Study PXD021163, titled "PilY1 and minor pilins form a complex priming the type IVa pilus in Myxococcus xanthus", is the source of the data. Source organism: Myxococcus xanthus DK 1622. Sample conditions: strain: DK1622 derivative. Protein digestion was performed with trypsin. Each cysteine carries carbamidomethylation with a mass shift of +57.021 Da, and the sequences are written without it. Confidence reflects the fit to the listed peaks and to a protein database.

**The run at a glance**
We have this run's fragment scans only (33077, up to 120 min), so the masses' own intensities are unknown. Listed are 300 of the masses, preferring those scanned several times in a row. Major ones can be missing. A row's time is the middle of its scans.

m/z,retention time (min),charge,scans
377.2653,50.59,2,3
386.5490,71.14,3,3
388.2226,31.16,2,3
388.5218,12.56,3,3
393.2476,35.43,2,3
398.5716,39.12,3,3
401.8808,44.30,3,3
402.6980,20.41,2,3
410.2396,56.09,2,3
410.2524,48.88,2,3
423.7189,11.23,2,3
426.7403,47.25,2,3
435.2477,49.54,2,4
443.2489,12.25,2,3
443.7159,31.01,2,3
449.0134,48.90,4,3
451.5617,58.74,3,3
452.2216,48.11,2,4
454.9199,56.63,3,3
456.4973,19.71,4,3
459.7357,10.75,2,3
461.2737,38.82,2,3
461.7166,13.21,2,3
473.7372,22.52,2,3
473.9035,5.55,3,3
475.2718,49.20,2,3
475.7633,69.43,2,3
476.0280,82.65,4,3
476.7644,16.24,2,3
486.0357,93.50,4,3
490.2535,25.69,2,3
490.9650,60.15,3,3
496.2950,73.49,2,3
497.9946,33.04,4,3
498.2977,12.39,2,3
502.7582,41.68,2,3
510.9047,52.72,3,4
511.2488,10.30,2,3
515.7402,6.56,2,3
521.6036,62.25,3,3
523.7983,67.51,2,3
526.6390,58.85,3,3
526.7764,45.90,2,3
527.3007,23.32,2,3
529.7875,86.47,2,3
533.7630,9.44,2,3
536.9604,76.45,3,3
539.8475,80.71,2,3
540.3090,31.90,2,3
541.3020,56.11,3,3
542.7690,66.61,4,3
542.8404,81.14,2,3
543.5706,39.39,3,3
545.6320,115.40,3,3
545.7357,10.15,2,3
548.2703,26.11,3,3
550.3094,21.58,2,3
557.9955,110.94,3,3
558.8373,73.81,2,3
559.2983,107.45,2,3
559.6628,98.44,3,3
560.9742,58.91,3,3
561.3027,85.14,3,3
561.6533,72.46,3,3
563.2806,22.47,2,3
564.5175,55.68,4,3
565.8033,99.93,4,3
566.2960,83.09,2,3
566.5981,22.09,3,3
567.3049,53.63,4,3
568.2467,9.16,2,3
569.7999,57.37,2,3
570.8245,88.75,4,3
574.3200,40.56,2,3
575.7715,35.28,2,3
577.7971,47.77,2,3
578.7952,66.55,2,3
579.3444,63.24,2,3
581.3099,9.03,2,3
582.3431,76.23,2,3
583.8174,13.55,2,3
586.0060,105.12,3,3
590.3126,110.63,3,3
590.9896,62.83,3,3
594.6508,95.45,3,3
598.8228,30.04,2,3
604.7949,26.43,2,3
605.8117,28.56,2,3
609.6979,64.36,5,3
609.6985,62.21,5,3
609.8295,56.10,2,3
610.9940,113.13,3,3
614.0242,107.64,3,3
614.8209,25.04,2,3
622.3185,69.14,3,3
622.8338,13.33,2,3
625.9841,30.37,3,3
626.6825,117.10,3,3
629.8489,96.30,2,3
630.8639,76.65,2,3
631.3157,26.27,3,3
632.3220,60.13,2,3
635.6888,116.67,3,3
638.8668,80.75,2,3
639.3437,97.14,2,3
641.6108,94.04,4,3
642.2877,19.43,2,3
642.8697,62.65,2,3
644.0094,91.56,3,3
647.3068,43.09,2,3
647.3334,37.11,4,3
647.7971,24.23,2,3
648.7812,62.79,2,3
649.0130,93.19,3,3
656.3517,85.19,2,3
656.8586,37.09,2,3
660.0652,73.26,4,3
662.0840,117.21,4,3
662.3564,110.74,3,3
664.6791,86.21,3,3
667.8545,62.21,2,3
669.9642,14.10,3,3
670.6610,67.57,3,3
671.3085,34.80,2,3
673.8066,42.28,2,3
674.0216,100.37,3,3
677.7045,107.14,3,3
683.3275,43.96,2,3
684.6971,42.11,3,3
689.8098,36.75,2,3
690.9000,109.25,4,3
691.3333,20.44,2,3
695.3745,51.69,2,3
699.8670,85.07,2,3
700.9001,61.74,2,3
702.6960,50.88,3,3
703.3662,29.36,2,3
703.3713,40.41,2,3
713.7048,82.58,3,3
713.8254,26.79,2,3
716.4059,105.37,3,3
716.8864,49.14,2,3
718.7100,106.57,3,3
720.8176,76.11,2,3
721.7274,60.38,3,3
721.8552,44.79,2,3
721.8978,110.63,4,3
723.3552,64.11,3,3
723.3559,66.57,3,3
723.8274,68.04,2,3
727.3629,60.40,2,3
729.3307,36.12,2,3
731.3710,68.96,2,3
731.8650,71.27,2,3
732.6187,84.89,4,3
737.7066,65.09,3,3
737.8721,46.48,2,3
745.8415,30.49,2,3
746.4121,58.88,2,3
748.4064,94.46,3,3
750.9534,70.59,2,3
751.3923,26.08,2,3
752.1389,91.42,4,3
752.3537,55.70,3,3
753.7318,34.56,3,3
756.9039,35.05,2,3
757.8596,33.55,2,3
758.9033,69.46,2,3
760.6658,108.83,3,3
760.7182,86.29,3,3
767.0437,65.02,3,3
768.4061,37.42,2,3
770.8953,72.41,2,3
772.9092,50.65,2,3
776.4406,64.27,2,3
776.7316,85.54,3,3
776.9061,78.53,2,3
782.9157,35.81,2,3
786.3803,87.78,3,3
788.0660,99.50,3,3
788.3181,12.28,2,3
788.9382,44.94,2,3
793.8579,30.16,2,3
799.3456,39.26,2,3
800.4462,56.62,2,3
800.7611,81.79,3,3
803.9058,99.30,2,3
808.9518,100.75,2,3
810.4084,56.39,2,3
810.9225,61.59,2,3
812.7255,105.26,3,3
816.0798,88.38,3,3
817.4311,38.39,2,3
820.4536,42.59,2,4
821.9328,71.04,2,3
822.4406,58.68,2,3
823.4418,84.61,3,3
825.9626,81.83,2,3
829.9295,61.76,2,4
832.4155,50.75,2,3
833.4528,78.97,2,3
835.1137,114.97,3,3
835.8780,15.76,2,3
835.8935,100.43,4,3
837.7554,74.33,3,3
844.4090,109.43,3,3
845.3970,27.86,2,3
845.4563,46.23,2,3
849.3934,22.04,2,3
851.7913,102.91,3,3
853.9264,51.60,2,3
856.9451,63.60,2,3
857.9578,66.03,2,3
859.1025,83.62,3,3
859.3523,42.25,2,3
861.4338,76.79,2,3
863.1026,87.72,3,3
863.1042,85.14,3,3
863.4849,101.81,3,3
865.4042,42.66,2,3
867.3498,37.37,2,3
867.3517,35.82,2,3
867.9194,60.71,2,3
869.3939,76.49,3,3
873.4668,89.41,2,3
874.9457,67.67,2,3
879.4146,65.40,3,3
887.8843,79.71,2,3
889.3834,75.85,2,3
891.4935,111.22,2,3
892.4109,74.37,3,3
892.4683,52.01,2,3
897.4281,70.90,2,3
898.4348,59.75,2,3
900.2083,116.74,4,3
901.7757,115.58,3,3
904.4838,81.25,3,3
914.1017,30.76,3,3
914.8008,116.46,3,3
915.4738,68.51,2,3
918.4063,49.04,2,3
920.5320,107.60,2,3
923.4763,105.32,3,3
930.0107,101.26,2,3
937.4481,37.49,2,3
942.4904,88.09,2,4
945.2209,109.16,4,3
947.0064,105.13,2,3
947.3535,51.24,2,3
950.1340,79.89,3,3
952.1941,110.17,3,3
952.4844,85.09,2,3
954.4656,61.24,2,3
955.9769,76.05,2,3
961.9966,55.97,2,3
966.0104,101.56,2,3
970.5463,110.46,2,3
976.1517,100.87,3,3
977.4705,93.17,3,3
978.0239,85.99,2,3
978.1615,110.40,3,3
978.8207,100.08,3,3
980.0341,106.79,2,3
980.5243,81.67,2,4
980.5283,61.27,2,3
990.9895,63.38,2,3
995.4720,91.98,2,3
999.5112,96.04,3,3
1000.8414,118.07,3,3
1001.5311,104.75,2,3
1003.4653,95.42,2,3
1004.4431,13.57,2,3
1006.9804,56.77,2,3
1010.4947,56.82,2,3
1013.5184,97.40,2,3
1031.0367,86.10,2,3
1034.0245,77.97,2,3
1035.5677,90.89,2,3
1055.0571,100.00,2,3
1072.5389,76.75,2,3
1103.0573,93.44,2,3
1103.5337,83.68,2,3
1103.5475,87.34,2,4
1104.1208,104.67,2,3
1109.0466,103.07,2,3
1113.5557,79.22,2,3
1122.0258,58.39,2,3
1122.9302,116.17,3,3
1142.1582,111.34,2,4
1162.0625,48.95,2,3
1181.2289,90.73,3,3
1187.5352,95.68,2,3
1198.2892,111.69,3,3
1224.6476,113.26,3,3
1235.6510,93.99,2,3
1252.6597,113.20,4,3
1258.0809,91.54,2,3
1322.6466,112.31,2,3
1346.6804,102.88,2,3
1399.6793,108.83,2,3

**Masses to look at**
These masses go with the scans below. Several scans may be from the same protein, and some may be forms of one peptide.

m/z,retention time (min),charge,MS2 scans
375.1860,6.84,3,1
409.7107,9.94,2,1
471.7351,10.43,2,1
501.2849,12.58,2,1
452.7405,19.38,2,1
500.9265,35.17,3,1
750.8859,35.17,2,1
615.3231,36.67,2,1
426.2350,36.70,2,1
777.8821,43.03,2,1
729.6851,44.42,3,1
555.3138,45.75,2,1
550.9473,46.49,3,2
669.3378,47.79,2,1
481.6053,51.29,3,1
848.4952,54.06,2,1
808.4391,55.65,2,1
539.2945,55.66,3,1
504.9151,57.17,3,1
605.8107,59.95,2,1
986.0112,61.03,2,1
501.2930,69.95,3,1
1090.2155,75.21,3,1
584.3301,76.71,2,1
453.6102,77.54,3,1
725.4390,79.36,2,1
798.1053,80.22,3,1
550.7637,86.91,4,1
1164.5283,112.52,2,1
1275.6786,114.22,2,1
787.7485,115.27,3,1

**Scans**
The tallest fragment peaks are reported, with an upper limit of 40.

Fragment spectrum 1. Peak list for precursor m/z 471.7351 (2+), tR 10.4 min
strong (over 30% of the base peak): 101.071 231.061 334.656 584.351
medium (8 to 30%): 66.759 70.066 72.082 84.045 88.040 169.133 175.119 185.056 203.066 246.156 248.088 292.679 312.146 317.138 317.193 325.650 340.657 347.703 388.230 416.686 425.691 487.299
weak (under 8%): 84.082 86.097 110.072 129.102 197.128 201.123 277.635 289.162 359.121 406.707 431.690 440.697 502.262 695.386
Peptide call: DDQPVAAAR - confident, 99%
Fragment ions: 175.119 -> y1, 246.156 -> y2, 317.193 -> y3, 388.230 -> y4, 487.299 -> y5, 584.351 -> y6, 292.679 -> y6^2+, 231.061 -> b2, 359.121 -> b3, 695.386 -> y7-NH3, 88.040 -> a1, 203.066 -> a2, 169.133 -> int. PV-CO, 197.128 -> int. PV, 70.066 -> imm P, 72.082 -> imm V, 84.045 -> imm Q-NH3, 101.071 -> imm Q

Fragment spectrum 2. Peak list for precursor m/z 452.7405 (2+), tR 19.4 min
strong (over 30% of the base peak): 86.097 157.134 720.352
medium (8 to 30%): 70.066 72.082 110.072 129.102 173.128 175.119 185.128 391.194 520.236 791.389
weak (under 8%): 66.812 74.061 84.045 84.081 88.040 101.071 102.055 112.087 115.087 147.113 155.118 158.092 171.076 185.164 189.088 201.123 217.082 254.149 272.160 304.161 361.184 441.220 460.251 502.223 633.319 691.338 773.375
Peptide call: LASLESER - confident, 99%
Fragment ions: 175.119 -> y1, 304.161 -> y2, 391.194 -> y3, 520.236 -> y4, 633.319 -> y5, 720.352 -> y6, 791.389 -> y7, 185.128 -> b2, 272.160 -> b3, 158.092 -> y1-NH3, 502.223 -> y4-H2O, 773.375 -> y7-H2O, 254.149 -> b3-H2O, 157.134 -> a2, 173.128 -> int. SL-CO, 189.088 -> int. ES-CO, 201.123 -> int. SL, 217.082 -> int. ES, 84.045 -> imm E-H2O, 86.097 -> imm L/I, 102.055 -> imm E, 112.087 -> imm R-NH3

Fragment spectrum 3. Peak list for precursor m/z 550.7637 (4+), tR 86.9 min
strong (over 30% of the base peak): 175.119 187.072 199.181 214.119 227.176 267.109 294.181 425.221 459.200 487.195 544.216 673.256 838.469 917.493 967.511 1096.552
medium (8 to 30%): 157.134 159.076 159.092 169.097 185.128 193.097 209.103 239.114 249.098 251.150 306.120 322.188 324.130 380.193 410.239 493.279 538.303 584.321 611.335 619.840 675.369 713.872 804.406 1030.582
Peptide call: HEGYGETGMAHLLEHLMFK - confident, 99%
Fragment ions: 294.181 -> y2, 425.221 -> y3, 538.303 -> y4, 675.369 -> y5, 804.406 -> y6, 917.493 -> y7, 1030.582 -> y8, 584.321 -> y9^2+, 619.840 -> y10^2+, 713.872 -> y12^2+, 267.109 -> b2, 324.130 -> b3, 487.195 -> b4, 544.216 -> b5, 673.256 -> b6, 249.098 -> b2-H2O, 306.120 -> b3-H2O, 239.114 -> a2, 459.200 -> a4, 159.076 -> int. TG, 187.072 -> int. EG, 199.181 -> int. LL-CO, 209.103 -> int. AH, 227.176 -> int. LL, 251.150 -> int. HL, 322.188 -> int. AHL, 380.193 -> int. LEH, 493.279 -> int. HLLE

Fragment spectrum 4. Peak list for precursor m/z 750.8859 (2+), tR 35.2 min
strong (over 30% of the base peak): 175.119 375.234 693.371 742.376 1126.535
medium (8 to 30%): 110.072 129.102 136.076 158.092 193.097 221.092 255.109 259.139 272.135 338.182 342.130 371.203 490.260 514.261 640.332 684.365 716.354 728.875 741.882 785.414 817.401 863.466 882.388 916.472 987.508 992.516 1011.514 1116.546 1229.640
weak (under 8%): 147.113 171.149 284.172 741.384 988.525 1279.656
Peptide call: DRIEAVTPEDVTR - confident, 99%
Fragment ions: 175.119 -> y1, 375.234 -> y3, 490.260 -> y4, 716.354 -> y6, 817.401 -> y7, 916.472 -> y8, 987.508 -> y9, 1116.546 -> y10, 1229.640 -> y11, 693.371 -> y12^2+, 272.135 -> b2, 514.261 -> b4, 684.365 -> b6, 785.414 -> b7, 1011.514 -> b9, 1126.535 -> b10, 158.092 -> y1-NH3, 259.139 -> y2-NH3, 255.109 -> b2-NH3, 741.882 -> prec-H2O^2+, 742.376 -> prec-NH3^2+, 342.130 -> int. PED
Probable second peptide in the scan: GYSSLELEHLSHK/2 at m/z 750.38, with 147.113 -> y1, 221.092 -> b2, 284.172 -> y2, 371.203 -> y3, 863.466 -> y7, 992.516 -> y8, 1279.656 -> y11

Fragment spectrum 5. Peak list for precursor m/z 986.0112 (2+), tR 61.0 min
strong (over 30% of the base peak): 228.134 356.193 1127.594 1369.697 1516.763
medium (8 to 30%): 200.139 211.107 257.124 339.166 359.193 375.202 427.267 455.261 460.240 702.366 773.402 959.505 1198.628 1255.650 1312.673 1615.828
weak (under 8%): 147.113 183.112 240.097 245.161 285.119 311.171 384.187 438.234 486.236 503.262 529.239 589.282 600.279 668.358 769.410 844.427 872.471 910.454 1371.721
Peptide call: VQQVFGGGAPASVALETPDK - confident, 99%
Fragment ions: 147.113 -> y1, 359.193 -> y3, 460.240 -> y4, 589.282 -> y5, 702.366 -> y6, 872.471 -> y8, 959.505 -> y9, 1127.594 -> y11, 1255.650 -> y13, 1312.673 -> y14, 1369.697 -> y15, 1516.763 -> y16, 1615.828 -> y17, 228.134 -> b2, 356.193 -> b3, 455.261 -> b4, 844.427 -> b9, 1198.628 -> b13, 211.107 -> b2-NH3, 339.166 -> b3-NH3, 438.234 -> b4-NH3, 200.139 -> a2, 427.267 -> a4, 257.124 -> int. QQ, 375.202 -> int. QVF, 503.262 -> int. QQVF

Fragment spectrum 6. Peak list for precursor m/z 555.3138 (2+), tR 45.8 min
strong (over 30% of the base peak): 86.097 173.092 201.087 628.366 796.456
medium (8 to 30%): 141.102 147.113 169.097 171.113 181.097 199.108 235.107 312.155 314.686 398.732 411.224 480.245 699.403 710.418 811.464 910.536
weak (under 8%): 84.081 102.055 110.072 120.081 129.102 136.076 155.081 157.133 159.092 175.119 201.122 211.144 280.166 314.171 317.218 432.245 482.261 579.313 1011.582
Peptide call: AELPAPVDVAK - confident, 99%
Fragment ions: 147.113 -> y1, 317.218 -> y3, 432.245 -> y4, 628.366 -> y6, 314.686 -> y6^2+, 699.403 -> y7, 796.456 -> y8, 398.732 -> y8^2+, 201.087 -> b2, 314.171 -> b3, 411.224 -> b4, 482.261 -> b5, 579.313 -> b6, 129.102 -> y1-H2O, 201.122 -> y2-NH3, 173.092 -> a2, 141.102 -> int. PA-CO, 169.097 -> int. PA, 171.113 -> int. VA, 211.144 -> int. LP, 312.155 -> int. PVD, 480.245 -> int. PAPVD, 84.081 -> imm K-NH3, 86.097 -> imm L/I, 102.055 -> imm E

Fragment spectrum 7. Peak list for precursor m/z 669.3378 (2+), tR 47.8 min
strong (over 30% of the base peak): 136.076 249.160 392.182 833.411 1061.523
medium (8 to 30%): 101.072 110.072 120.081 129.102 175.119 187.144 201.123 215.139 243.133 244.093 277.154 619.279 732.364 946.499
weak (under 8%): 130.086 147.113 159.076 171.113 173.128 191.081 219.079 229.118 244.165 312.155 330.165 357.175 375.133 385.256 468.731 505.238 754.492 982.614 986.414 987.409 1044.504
Peptide call: YIDLTINNSER - confident, 99%
Fragment ions: 175.119 -> y1, 505.238 -> y4, 619.279 -> y5, 732.364 -> y6, 833.411 -> y7, 946.499 -> y8, 1061.523 -> y9, 277.154 -> b2, 392.182 -> b3, 1044.504 -> y9-NH3, 249.160 -> a2, 187.144 -> int. LT-CO, 201.123 -> int. ID-CO, 215.139 -> int. LT, 229.118 -> int. ID, 312.155 -> int. DLT-H2O, 330.165 -> int. DLT, 136.076 -> imm Y

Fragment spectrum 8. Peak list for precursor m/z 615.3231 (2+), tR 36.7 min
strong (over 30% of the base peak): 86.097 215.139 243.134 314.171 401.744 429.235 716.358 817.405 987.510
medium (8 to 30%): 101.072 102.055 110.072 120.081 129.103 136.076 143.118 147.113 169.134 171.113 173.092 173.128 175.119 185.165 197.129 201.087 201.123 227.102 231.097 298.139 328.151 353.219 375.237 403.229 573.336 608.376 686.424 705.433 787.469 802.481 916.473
Against scan 4, the neutral mass is about 271.13 Da lighter. The peaks in common include scan 4's y1, y3, y6, y7, y8 and y9. Moved by the same mass: scan 4's b4 to 243.134 (b2 here).
Peptide call: IEAVTPEDVTR - confident, 99%
Fragment ions: 175.119 -> y1, 375.237 -> y3, 716.358 -> y6, 817.405 -> y7, 916.473 -> y8, 987.510 -> y9, 243.134 -> b2, 314.171 -> b3, 215.139 -> a2, 143.118 -> int. AV-CO, 171.113 -> int. AV, 173.092 -> int. EA-CO, 173.128 -> int. VT-CO, 201.087 -> int. EA, 201.123 -> int. VT, 227.102 -> int. PE, 328.151 -> int. TPE, 86.097 -> imm L/I, 102.055 -> imm E

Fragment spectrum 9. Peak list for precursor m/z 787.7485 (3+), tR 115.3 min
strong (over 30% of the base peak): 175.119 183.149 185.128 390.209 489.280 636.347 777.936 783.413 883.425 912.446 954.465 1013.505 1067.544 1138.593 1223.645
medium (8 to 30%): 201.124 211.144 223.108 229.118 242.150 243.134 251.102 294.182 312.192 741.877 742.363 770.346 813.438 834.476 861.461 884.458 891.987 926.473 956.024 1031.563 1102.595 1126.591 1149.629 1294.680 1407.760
Peptide call: ALGFEEVHALAPLTEFFVGGTR - confident, 99%
Fragment ions: 175.119 -> y1, 390.209 -> y4, 489.280 -> y5, 636.347 -> y6, 783.413 -> y7, 912.446 -> y8, 1013.505 -> y9, 1126.591 -> y10, 1223.645 -> y11, 1294.680 -> y12, 1407.760 -> y13, 185.128 -> b2, 242.150 -> b3, 883.425 -> b8, 954.465 -> b9, 1067.544 -> b10, 1138.593 -> b11, 926.473 -> a9, 183.149 -> int. PL-CO, 201.124 -> int. EV-CO, 211.144 -> int. PL, 229.118 -> int. EV, 294.182 -> int. PLT-H2O, 312.192 -> int. PLT

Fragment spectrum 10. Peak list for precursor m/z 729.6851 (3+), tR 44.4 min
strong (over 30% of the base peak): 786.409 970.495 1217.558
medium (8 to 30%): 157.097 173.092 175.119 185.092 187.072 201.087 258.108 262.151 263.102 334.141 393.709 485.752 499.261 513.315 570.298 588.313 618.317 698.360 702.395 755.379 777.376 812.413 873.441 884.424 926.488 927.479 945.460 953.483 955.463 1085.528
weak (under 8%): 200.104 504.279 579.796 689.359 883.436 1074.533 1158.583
Peptide call: GRDAVAQGEAFDPSPANIESR - confident, 99%
Fragment ions: 175.119 -> y1, 262.151 -> y2, 504.279 -> y4, 618.317 -> y5, 689.359 -> y6, 786.409 -> y7, 393.709 -> y7^2+, 873.441 -> y8, 970.495 -> y9, 485.752 -> y9^2+, 1085.528 -> y10, 499.261 -> b5, 570.298 -> b6, 698.360 -> b7, 755.379 -> b8, 884.424 -> b9, 955.463 -> b10, 1217.558 -> b12, 157.097 -> int. PS-CO, 173.092 -> int. EA-CO, 185.092 -> int. PS, 187.072 -> int. DA, 200.104 -> int. AQ, 201.087 -> int. EA, 258.108 -> int. GEA, 263.102 -> int. FD, 334.141 -> int. AFD

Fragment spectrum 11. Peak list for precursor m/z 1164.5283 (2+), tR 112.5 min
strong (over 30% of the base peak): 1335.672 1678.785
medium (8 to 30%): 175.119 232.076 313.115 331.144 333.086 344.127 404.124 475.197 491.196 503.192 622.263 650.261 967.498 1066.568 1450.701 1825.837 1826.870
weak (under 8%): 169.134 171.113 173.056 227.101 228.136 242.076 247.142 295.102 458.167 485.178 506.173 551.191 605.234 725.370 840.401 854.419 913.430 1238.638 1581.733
Peptide call: GDCAVFPMDPGDVLEFGAAGFR - confident, 99%
Fragment ions: 175.119 -> y1, 725.370 -> y7, 854.419 -> y8, 967.498 -> y9, 1066.568 -> y10, 1335.672 -> y13, 1450.701 -> y14, 1581.733 -> y15, 1678.785 -> y16, 1825.837 -> y17, 913.430 -> y17^2+, 173.056 -> b2, 333.086 -> b3, 404.124 -> b4, 503.192 -> b5, 650.261 -> b6, 485.178 -> b5-H2O, 475.197 -> a5, 622.263 -> a6, 171.113 -> int. AV, 232.076 -> int. CA, 247.142 -> int. VF, 331.144 -> int. CAV, 344.127 -> int. PMD, 491.196 -> int. FPMD

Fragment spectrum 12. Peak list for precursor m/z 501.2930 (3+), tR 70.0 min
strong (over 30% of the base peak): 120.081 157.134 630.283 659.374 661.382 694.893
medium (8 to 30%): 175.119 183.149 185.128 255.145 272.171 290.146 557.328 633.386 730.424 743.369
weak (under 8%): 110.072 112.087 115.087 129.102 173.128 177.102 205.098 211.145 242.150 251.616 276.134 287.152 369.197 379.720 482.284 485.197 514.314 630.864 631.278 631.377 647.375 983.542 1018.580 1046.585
Peptide call: LAGFLNRPTFLPR - confident, 99%
Fragment ions: 175.119 -> y1, 272.171 -> y2, 730.424 -> y6, 557.328 -> y9^2+, 630.864 -> y10^2+, 659.374 -> y11^2+, 694.893 -> y12^2+, 185.128 -> b2, 242.150 -> b3, 255.145 -> y2-NH3, 983.542 -> y8-NH3, 157.134 -> a2, 177.102 -> int. GF-CO, 183.149 -> int. LP-CO, 205.098 -> int. GF, 211.145 -> int. LP, 276.134 -> int. AGF, 112.087 -> imm R-NH3, 120.081 -> imm F
Probable second peptide in the scan: FRPLFPLGAPDRD/3 at m/z 500.94, with 290.146 -> y2, 514.314 -> b4, 630.283 -> y6, 661.382 -> b5, 743.369 -> y7

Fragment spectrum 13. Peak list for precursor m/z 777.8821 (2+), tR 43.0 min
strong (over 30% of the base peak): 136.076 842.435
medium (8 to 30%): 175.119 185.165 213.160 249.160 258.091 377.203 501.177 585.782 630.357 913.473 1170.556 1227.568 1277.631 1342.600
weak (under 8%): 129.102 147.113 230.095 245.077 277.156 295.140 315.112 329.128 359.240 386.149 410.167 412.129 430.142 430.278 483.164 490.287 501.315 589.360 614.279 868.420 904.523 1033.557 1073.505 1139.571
Peptide call: LVDGPCAPDEAAAIR - confident, 99%
Fragment ions: 175.119 -> y1, 359.240 -> y3, 430.278 -> y4, 501.315 -> y5, 630.357 -> y6, 842.435 -> y8, 913.473 -> y9, 1073.505 -> y10, 1170.556 -> y11, 585.782 -> y11^2+, 1227.568 -> y12, 1342.600 -> y13, 213.160 -> b2, 185.165 -> a2, 230.095 -> int. PC-CO, 245.077 -> int. DE, 258.091 -> int. PC, 315.112 -> int. GPC, 329.128 -> int. PCA, 386.149 -> int. GPCA, 430.142 -> int. DGPC

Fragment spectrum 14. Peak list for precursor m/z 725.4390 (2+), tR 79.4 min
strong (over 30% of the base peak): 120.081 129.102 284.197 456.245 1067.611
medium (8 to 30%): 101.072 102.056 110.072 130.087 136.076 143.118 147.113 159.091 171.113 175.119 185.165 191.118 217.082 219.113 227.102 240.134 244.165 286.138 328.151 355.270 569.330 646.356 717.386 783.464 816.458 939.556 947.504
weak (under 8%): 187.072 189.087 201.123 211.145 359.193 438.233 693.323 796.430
Peptide call: LGLVGAGVTILPPDK - confident, 99%
Fragment ions: 147.113 -> y1, 359.193 -> y3, 456.245 -> y4, 569.330 -> y5, 783.464 -> y7, 939.556 -> y9, 1067.611 -> y11, 171.113 -> b2, 284.197 -> b3, 129.102 -> y1-H2O, 130.087 -> y1-NH3, 438.233 -> y4-H2O, 143.118 -> a2, 201.123 -> int. VT, 211.145 -> int. LP

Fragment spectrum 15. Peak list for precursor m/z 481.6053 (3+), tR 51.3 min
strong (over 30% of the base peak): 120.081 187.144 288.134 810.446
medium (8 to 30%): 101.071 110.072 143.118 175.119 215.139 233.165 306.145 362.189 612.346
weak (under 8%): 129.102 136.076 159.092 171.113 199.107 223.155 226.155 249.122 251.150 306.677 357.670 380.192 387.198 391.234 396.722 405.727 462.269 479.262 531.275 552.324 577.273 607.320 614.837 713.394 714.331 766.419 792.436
Peptide call: TLGTFIPTPKPDR - confident, 99%
Fragment ions: 175.119 -> y1, 387.198 -> y3, 612.346 -> y5, 306.677 -> y5^2+, 713.394 -> y6, 810.446 -> y7, 405.727 -> y7^2+, 462.269 -> y8^2+, 614.837 -> y11^2+, 215.139 -> b2, 792.436 -> y7-H2O, 396.722 -> y7-H2O^2+, 187.144 -> a2, 143.118 -> int. LG-CO, 171.113 -> int. LG, 199.107 -> int. PT, 226.155 -> int. PK, 249.122 -> int. TF, 288.134 -> int. GTF-H2O, 306.145 -> int. GTF, 120.081 -> imm F
Probable second peptide in the scan: HIEVQILGDQHGHLIHCLER/5 at m/z 481.65, with 251.150 -> b2, 380.192 -> b3, 479.262 -> b4, 577.273 -> y4, 607.320 -> b5, 714.331 -> y5

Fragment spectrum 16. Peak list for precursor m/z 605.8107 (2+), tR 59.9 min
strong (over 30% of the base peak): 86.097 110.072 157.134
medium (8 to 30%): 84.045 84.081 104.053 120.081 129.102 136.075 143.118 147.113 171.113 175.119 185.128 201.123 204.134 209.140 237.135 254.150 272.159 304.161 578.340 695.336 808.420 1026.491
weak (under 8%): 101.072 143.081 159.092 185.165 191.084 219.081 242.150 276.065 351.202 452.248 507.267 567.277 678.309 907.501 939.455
Peptide call: ALSMIQDTFGK - confident, 99%
Fragment ions: 147.113 -> y1, 204.134 -> y2, 351.202 -> y3, 452.248 -> y4, 567.277 -> y5, 695.336 -> y6, 808.420 -> y7, 939.455 -> y8, 1026.491 -> y9, 185.128 -> b2, 272.159 -> b3, 129.102 -> y1-H2O, 678.309 -> y6-NH3, 254.150 -> b3-H2O, 157.134 -> a2, 191.084 -> int. SM-CO, 201.123 -> int. LS, 219.081 -> int. SM, 242.150 -> int. IQ, 84.045 -> imm Q-NH3, 84.081 -> imm K-NH3, 86.097 -> imm L/I, 101.072 -> imm Q, 104.053 -> imm M, 120.081 -> imm F

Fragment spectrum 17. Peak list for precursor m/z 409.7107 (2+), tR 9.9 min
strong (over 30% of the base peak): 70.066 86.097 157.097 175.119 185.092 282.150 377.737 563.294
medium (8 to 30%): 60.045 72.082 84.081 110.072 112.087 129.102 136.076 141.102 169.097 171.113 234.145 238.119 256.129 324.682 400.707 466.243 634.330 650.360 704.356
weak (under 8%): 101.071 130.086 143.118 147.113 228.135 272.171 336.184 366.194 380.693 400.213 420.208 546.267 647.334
Peptide call: SPAPYQR - confident, 99%
Fragment ions: 175.119 -> y1, 466.243 -> y3, 563.294 -> y4, 282.150 -> y4^2+, 634.330 -> y5, 366.194 -> y6^2+, 185.092 -> b2, 256.129 -> b3, 546.267 -> y4-NH3, 238.119 -> b3-H2O, 60.045 -> a1, 157.097 -> a2, 228.135 -> a3, 400.707 -> prec-H2O^2+, 141.102 -> int. PA-CO, 169.097 -> int. PA, 70.066 -> imm P, 101.071 -> imm Q, 112.087 -> imm R-NH3, 136.076 -> imm Y

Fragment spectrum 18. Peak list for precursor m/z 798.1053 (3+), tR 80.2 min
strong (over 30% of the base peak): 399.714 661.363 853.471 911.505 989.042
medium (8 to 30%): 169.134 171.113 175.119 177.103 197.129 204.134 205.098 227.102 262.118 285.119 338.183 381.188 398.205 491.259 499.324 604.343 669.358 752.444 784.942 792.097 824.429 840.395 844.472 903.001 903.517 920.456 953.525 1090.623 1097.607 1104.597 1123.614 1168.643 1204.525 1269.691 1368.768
Peptide call: GASSLATVHSLVTASVLHGIASGTR - confident, 99%
Fragment ions: 175.119 -> y1, 491.259 -> y5, 604.343 -> y6, 661.363 -> y7, 399.714 -> y8^2+, 911.505 -> y9, 1097.607 -> y11, 1168.643 -> y12, 1269.691 -> y13, 1368.768 -> y14, 784.942 -> y16^2+, 853.471 -> y17^2+, 903.001 -> y18^2+, 953.525 -> y19^2+, 989.042 -> y20^2+, 824.429 -> b9, 1123.614 -> b12, 844.472 -> y17-H2O^2+, 285.119 -> b4-H2O, 398.205 -> b5-H2O, 669.358 -> b8-H2O, 792.097 -> prec-H2O^3+, 171.113 -> int. GI, 338.183 -> int. TVH

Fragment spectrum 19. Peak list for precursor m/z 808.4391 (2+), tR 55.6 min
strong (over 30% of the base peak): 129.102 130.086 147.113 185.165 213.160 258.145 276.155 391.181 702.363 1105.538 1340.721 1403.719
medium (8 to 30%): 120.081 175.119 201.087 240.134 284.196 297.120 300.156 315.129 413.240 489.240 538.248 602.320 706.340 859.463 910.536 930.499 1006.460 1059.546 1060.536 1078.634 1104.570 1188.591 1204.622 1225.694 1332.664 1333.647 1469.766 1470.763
Peptide call: LVAEVLREPAFDEK - confident, 99%
Fragment ions: 147.113 -> y1, 276.155 -> y2, 391.181 -> y3, 538.248 -> y4, 706.340 -> y6, 1104.570 -> y9, 602.320 -> y10^2+, 1403.719 -> y12, 702.363 -> y12^2+, 213.160 -> b2, 284.196 -> b3, 413.240 -> b4, 910.536 -> b8, 1078.634 -> b10, 1225.694 -> b11, 1340.721 -> b12, 1469.766 -> b13, 129.102 -> y1-H2O, 130.086 -> y1-NH3, 258.145 -> y2-H2O, 185.165 -> a2, 201.087 -> int. AE, 300.156 -> int. VAE, 120.081 -> imm F, 1470.763 -> b13 isotope

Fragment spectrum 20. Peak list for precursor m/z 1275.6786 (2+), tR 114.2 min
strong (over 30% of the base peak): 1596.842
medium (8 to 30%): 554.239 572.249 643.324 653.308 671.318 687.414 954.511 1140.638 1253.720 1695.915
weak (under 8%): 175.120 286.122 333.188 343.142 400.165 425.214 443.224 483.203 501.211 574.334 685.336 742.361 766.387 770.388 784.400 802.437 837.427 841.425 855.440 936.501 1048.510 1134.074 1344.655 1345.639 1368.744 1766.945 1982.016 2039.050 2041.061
Peptide call: VAIPMGGGTAVPMDLPQIDLGALTGR - confident, 99%
Fragment ions: 175.120 -> y1, 333.188 -> y3, 574.334 -> y6, 687.414 -> y7, 802.437 -> y8, 1140.638 -> y11, 1253.720 -> y12, 1368.744 -> y13, 1596.842 -> y15, 1695.915 -> y16, 1766.945 -> y17, 1982.016 -> y20, 2039.050 -> y21, 1134.074 -> y23^2+, 784.400 -> b9, 855.440 -> b10, 954.511 -> b11, 766.387 -> b9-H2O, 837.427 -> b10-H2O, 936.501 -> b11-H2O, 286.122 -> int. PMG, 343.142 -> int. PMGG, 400.165 -> int. PMGGG, 501.211 -> int. PMGGGT

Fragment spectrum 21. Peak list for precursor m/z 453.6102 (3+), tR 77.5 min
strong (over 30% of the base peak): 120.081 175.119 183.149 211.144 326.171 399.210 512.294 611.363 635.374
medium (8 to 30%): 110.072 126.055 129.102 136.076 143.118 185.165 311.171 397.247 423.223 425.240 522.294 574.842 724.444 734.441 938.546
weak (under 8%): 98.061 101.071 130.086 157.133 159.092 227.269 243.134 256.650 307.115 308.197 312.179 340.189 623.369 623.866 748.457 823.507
Peptide call: LPPLDVLVISHR - confident, 99%
Fragment ions: 175.119 -> y1, 312.179 -> y2, 399.210 -> y3, 512.294 -> y4, 256.650 -> y4^2+, 611.363 -> y5, 724.444 -> y6, 823.507 -> y7, 938.546 -> y8, 574.842 -> y10^2+, 623.369 -> y11^2+, 211.144 -> b2, 308.197 -> b3, 635.374 -> b6, 748.457 -> b7, 183.149 -> a2, 326.171 -> int. PLD, 423.223 -> int. PPLD, 425.240 -> int. PLDV, 522.294 -> int. PPLDV, 110.072 -> imm H, 623.866 -> y11^2+ isotope

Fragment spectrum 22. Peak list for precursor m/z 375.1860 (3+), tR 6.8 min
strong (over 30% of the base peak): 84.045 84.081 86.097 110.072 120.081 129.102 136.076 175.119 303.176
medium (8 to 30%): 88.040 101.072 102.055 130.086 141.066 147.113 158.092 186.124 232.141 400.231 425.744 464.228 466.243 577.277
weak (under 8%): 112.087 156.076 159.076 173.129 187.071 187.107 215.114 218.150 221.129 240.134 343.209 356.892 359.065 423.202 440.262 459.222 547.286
Peptide call: GKSDAAQYAGR - probable, 90%
Fragment ions: 175.119 -> y1, 232.141 -> y2, 303.176 -> y3, 466.243 -> y4, 186.124 -> b2, 459.222 -> b5, 158.092 -> y1-NH3, 215.114 -> y2-NH3, 577.277 -> y5-NH3, 84.045 -> imm Q-NH3, 84.081 -> imm K-NH3, 88.040 -> imm D, 101.072 -> imm Q, 112.087 -> imm R-NH3, 136.076 -> imm Y

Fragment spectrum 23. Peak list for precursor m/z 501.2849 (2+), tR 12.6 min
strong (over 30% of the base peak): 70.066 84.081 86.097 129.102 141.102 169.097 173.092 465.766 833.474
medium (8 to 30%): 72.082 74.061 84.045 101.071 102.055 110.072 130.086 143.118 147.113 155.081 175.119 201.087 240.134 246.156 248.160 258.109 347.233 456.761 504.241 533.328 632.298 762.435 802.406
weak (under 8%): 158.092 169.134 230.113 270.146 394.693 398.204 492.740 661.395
Peptide call: APATQSVVTK - confident, 99%
Fragment ions: 147.113 -> y1, 248.160 -> y2, 347.233 -> y3, 533.328 -> y5, 762.435 -> y7, 833.474 -> y8, 465.766 -> y9^2+, 169.097 -> b2, 240.134 -> b3, 129.102 -> y1-H2O, 130.086 -> y1-NH3, 456.761 -> y9-H2O^2+, 141.102 -> a2, 155.081 -> int. AT-H2O, 173.092 -> int. AT, 230.113 -> int. TQ, 270.146 -> int. PAT, 398.204 -> int. PATQ, 70.066 -> imm P, 72.082 -> imm V, 74.061 -> imm T, 84.045 -> imm Q-NH3, 84.081 -> imm K-NH3, 101.071 -> imm Q

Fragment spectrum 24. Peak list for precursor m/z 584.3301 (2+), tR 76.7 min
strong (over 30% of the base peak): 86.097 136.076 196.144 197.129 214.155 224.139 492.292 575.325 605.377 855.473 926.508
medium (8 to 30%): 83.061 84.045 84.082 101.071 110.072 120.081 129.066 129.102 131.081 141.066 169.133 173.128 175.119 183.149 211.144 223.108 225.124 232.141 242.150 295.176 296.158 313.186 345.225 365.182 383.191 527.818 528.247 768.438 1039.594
Peptide call: QLASYLFLGR - confident, 99%
Fragment ions: 175.119 -> y1, 232.141 -> y2, 345.225 -> y3, 492.292 -> y4, 605.377 -> y5, 768.438 -> y6, 855.473 -> y7, 926.508 -> y8, 1039.594 -> y9, 242.150 -> b2, 313.186 -> b3, 224.139 -> b2-H2O, 225.124 -> b2-NH3, 295.176 -> b3-H2O, 296.158 -> b3-NH3, 383.191 -> b4-NH3, 101.071 -> a1, 214.155 -> a2, 575.325 -> prec-H2O^2+, 84.045 -> imm Q-NH3, 86.097 -> imm L/I, 120.081 -> imm F, 136.076 -> imm Y

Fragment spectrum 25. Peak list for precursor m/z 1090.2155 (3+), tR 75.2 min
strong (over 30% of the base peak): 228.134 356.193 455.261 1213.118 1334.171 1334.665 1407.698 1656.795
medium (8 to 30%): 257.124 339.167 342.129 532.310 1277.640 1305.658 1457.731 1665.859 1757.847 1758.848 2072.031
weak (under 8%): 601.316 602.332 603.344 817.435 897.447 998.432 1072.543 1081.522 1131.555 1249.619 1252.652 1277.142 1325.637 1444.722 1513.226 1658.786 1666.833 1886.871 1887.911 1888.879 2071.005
Against scan 5, this peptide measures about 1297.62 Da heavier. Shared peaks include that scan's b2, b3 and b4. Shifted by that mass: that scan's y1 to 1444.722 (y13 here), y3 to 1656.795 (y15 here), y4 to 1757.847 (y16 here), y5 to 1886.871 (y17 here).
Peptide call: VQQVFGGGAPASVALETPDKANAYYMAGQSLK - confident, 99%
Fragment ions: 532.310 -> y5, 603.344 -> y6, 897.447 -> y8, 1131.555 -> y10, 1444.722 -> y13, 1656.795 -> y15, 1757.847 -> y16, 1886.871 -> y17, 2071.005 -> y19, 1213.118 -> y23^2+, 1277.142 -> y25^2+, 1305.658 -> y26^2+, 1334.171 -> y27^2+, 1407.698 -> y28^2+, 228.134 -> b2, 356.193 -> b3, 455.261 -> b4, 602.332 -> b5, 1325.637 -> y27-NH3^2+, 339.167 -> b3-NH3, 1081.522 -> b12-H2O, 1252.652 -> b14-NH3, 257.124 -> int. QQ, 1277.640 -> y25^2+ isotope, 1334.665 -> y27^2+ isotope, 1758.848 -> y16 isotope

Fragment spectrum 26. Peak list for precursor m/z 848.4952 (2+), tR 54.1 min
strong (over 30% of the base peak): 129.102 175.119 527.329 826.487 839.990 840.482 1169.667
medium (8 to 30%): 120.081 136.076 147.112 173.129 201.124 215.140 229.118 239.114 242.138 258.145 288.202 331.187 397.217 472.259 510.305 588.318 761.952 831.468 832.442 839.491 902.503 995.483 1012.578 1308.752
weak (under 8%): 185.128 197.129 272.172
Peptide call: IGSLRPGLAGITATNVR - probable, 90%
Fragment ions: 175.119 -> y1, 831.468 -> y8, 902.503 -> y9, 1169.667 -> y12, 258.145 -> b3, 527.329 -> b5, 1308.752 -> b14, 510.305 -> b5-NH3, 839.491 -> prec-H2O^2+, 839.990 -> prec-NH3^2+, 173.129 -> int. SL-CO, 185.128 -> int. LA, 197.129 -> int. IT-H2O, 201.124 -> int. SL, 215.140 -> int. IT

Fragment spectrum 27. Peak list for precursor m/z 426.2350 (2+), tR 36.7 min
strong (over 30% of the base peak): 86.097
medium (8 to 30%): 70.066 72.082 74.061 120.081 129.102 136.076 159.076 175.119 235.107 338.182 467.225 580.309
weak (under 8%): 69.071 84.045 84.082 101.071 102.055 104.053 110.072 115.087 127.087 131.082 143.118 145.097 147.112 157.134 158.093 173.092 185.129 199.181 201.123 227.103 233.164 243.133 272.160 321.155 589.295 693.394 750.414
Peptide call: TGILEYR - confident, 99%
Fragment ions: 175.119 -> y1, 338.182 -> y2, 467.225 -> y3, 580.309 -> y4, 693.394 -> y5, 750.414 -> y6, 159.076 -> b2, 272.160 -> b3, 158.093 -> y1-NH3, 321.155 -> y2-NH3, 74.061 -> a1, 131.082 -> a2, 243.133 -> int. LE, 84.045 -> imm E-H2O, 86.097 -> imm L/I, 102.055 -> imm E, 136.076 -> imm Y

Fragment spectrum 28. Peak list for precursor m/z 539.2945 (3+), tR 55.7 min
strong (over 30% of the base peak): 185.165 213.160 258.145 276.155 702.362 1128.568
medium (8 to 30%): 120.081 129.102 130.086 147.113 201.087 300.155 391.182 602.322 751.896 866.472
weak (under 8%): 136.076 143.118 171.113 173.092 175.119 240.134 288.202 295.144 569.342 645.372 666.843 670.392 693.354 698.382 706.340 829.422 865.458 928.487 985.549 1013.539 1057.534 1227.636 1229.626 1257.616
The same neutral mass as scan 19, at another charge and at about the same time. Recurring here: scan 19's b2, y1, y2, y3, y6, y10^2+ and y12^2+.
Peptide call: LVAEVLREPAFDEK - confident, 99%
Fragment ions: 147.113 -> y1, 276.155 -> y2, 391.182 -> y3, 706.340 -> y6, 602.322 -> y10^2+, 666.843 -> y11^2+, 702.362 -> y12^2+, 751.896 -> y13^2+, 213.160 -> b2, 129.102 -> y1-H2O, 130.086 -> y1-NH3, 258.145 -> y2-H2O, 693.354 -> y12-H2O^2+, 185.165 -> a2, 143.118 -> int. VA-CO, 171.113 -> int. VA, 173.092 -> int. AE-CO, 201.087 -> int. AE, 300.155 -> int. VAE, 120.081 -> imm F

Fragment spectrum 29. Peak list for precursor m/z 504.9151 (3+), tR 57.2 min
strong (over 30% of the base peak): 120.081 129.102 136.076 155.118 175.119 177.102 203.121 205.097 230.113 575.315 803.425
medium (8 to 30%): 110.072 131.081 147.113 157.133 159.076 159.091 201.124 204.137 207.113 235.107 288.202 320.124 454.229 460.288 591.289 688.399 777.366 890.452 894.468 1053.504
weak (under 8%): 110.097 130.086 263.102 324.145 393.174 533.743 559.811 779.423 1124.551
Peptide call: VMSAAYIWHSYGK - confident, 99%
Fragment ions: 147.113 -> y1, 204.137 -> y2, 454.229 -> y4, 591.289 -> y5, 777.366 -> y6, 890.452 -> y7, 1124.551 -> y9, 129.102 -> y1-H2O, 130.086 -> y1-NH3, 203.121 -> a2, 230.113 -> int. SAA, 393.174 -> int. SAAY, 110.072 -> imm H, 136.076 -> imm Y, 159.091 -> imm W

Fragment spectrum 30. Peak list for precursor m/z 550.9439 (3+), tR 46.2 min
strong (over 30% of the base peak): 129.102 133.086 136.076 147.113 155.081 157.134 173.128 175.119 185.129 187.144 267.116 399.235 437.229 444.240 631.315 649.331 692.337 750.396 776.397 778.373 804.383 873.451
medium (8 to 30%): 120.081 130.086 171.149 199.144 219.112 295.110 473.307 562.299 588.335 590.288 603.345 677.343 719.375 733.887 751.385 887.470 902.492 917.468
Peptide call: RLEYSEPGMDVNIK - confident, 99%
Fragment ions: 147.113 -> y1, 473.307 -> y4, 588.335 -> y5, 719.375 -> y6, 776.397 -> y7, 873.451 -> y8, 437.229 -> y8^2+, 399.235 -> b3, 562.299 -> b4, 649.331 -> b5, 778.373 -> b6, 129.102 -> y1-H2O, 130.086 -> y1-NH3, 631.315 -> b5-H2O, 136.076 -> imm Y

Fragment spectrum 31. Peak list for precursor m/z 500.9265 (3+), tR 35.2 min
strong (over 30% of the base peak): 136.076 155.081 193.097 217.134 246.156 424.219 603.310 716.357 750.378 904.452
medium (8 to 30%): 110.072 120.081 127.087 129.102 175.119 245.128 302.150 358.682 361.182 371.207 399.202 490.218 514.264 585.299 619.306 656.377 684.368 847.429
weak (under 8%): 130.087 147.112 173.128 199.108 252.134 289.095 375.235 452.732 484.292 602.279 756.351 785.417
Same neutral mass as scan 4, in a different charge state and at about the same time. Recurring here: that scan's b4, b6, b7, y1, y3 and y6.
Peptide call: DRIEAVTPEDVTR - confident, 99%
Fragment ions: 175.119 -> y1, 375.235 -> y3, 619.306 -> y5, 716.357 -> y6, 358.682 -> y6^2+, 514.264 -> b4, 585.299 -> b5, 684.368 -> b6, 785.417 -> b7, 602.279 -> y5-NH3, 656.377 -> a6

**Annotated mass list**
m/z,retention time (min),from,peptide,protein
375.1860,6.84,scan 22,GKSDAAQYAGR,"Peptidase, M16B family member (Q1CVH3)"
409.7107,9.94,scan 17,SPAPYQR,"Peptidase, M16B family member (Q1CVH3)"
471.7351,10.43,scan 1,DDQPVAAAR,"Peptidase, M16B family member (Q1CVH3)"
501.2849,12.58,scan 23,APATQSVVTK,"Peptidase, M16B family member (Q1CVH3)"
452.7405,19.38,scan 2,LASLESER,"Peptidase, M16B family member (Q1CVH3)"
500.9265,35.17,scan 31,DRIEAVTPEDVTR,"Peptidase, M16B family member (Q1CVH3)"
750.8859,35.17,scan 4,DRIEAVTPEDVTR,"Peptidase, M16B family member (Q1CVH3)"
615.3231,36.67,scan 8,IEAVTPEDVTR,"Peptidase, M16B family member (Q1CVH3)"
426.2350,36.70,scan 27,TGILEYR,"Peptidase, M16B family member (Q1CVH3)"
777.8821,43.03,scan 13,LVDGPCAPDEAAAIR,Conserved domain protein (Q1DCS9)
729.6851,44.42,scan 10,GRDAVAQGEAFDPSPANIESR,"Peptidase, M16B family member (Q1CVH3)"
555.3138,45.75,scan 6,AELPAPVDVAK,"Peptidase, M16B family member (Q1CVH3)"
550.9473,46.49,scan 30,RLEYSEPGMDVNIK,Uncharacterized protein (Q1D9F2)
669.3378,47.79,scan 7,YIDLTINNSER,"Peptidase, M16B family member (Q1CVH3)"
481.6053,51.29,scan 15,TLGTFIPTPKPDR,"Peptidase, M16B family member (Q1CVH3)"
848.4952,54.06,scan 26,IGSLRPGLAGITATNVR,Uncharacterized protein (Q1D9F2)
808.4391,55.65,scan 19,LVAEVLREPAFDEK,"Peptidase, M16B family member (Q1CVH3)"
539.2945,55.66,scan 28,LVAEVLREPAFDEK,"Peptidase, M16B family member (Q1CVH3)"
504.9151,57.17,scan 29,VMSAAYIWHSYGK,"Peptidase, M16B family member (Q1CVH3)"
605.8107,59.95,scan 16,ALSMIQDTFGK,"Peptidase, M16B family member (Q1CVH3)"
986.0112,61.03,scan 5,VQQVFGGGAPASVALETPDK,"Peptidase, M16B family member (Q1CVH3)"
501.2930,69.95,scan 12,LAGFLNRPTFLPR,Uncharacterized protein (Q1D9F2)
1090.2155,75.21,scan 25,VQQVFGGGAPASVALETPDKANAYYMAGQSLK,"Peptidase, M16B family member (Q1CVH3)"
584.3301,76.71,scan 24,QLASYLFLGR,"Peptidase, M16B family member (Q1CVH3)"
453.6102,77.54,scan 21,LPPLDVLVISHR,Conserved domain protein (Q1DCS9)
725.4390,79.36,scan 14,LGLVGAGVTILPPDK,Uncharacterized protein (Q1D9F2)
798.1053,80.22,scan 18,GASSLATVHSLVTASVLHGIASGTR,Conserved domain protein (Q1DCS9)
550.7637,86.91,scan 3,HEGYGETGMAHLLEHLMFK,"Peptidase, M16B family member (Q1CVH3)"
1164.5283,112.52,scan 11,GDCAVFPMDPGDVLEFGAAGFR,Conserved domain protein (Q1DCS9)
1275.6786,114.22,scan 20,VAIPMGGGTAVPMDLPQIDLGALTGR,Uncharacterized protein (Q1D9F2)
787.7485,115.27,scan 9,ALGFEEVHALAPLTEFFVGGTR,Conserved domain protein (Q1DCS9)

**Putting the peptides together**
- Scans 1, 2, 3, 4, 5, 6, 7, 8, 10, 15, 16, 17, 19, 22, 23, 24, 25, 27, 28, 29 and 31: 19 peptides of Peptidase, M16B family member (MXAN_7497, Q1CVH3). These scans cover residues 42-51, 102-120, 208-220, 263-273, 374-382, 412-422, 444-456, 468-491, 498-518, 558-568, 619-632, 642-649, 733-771, 867-873 and 886-895 of its 953 residues.
- Scans 9, 11, 13, 18 and 21: 5 peptides of Conserved domain protein (MXAN_1287, Q1DCS9). These scans cover residues 48-59, 92-113, 240-261, 291-305 and 365-389 of its 466 residues.
- Scans 12, 14, 20, 26 and 30: 5 peptides of Uncharacterized protein (MXAN_2502, Q1D9F2). These scans cover residues 54-70, 205-230, 263-276, 285-299 and 309-321 of its 322 residues.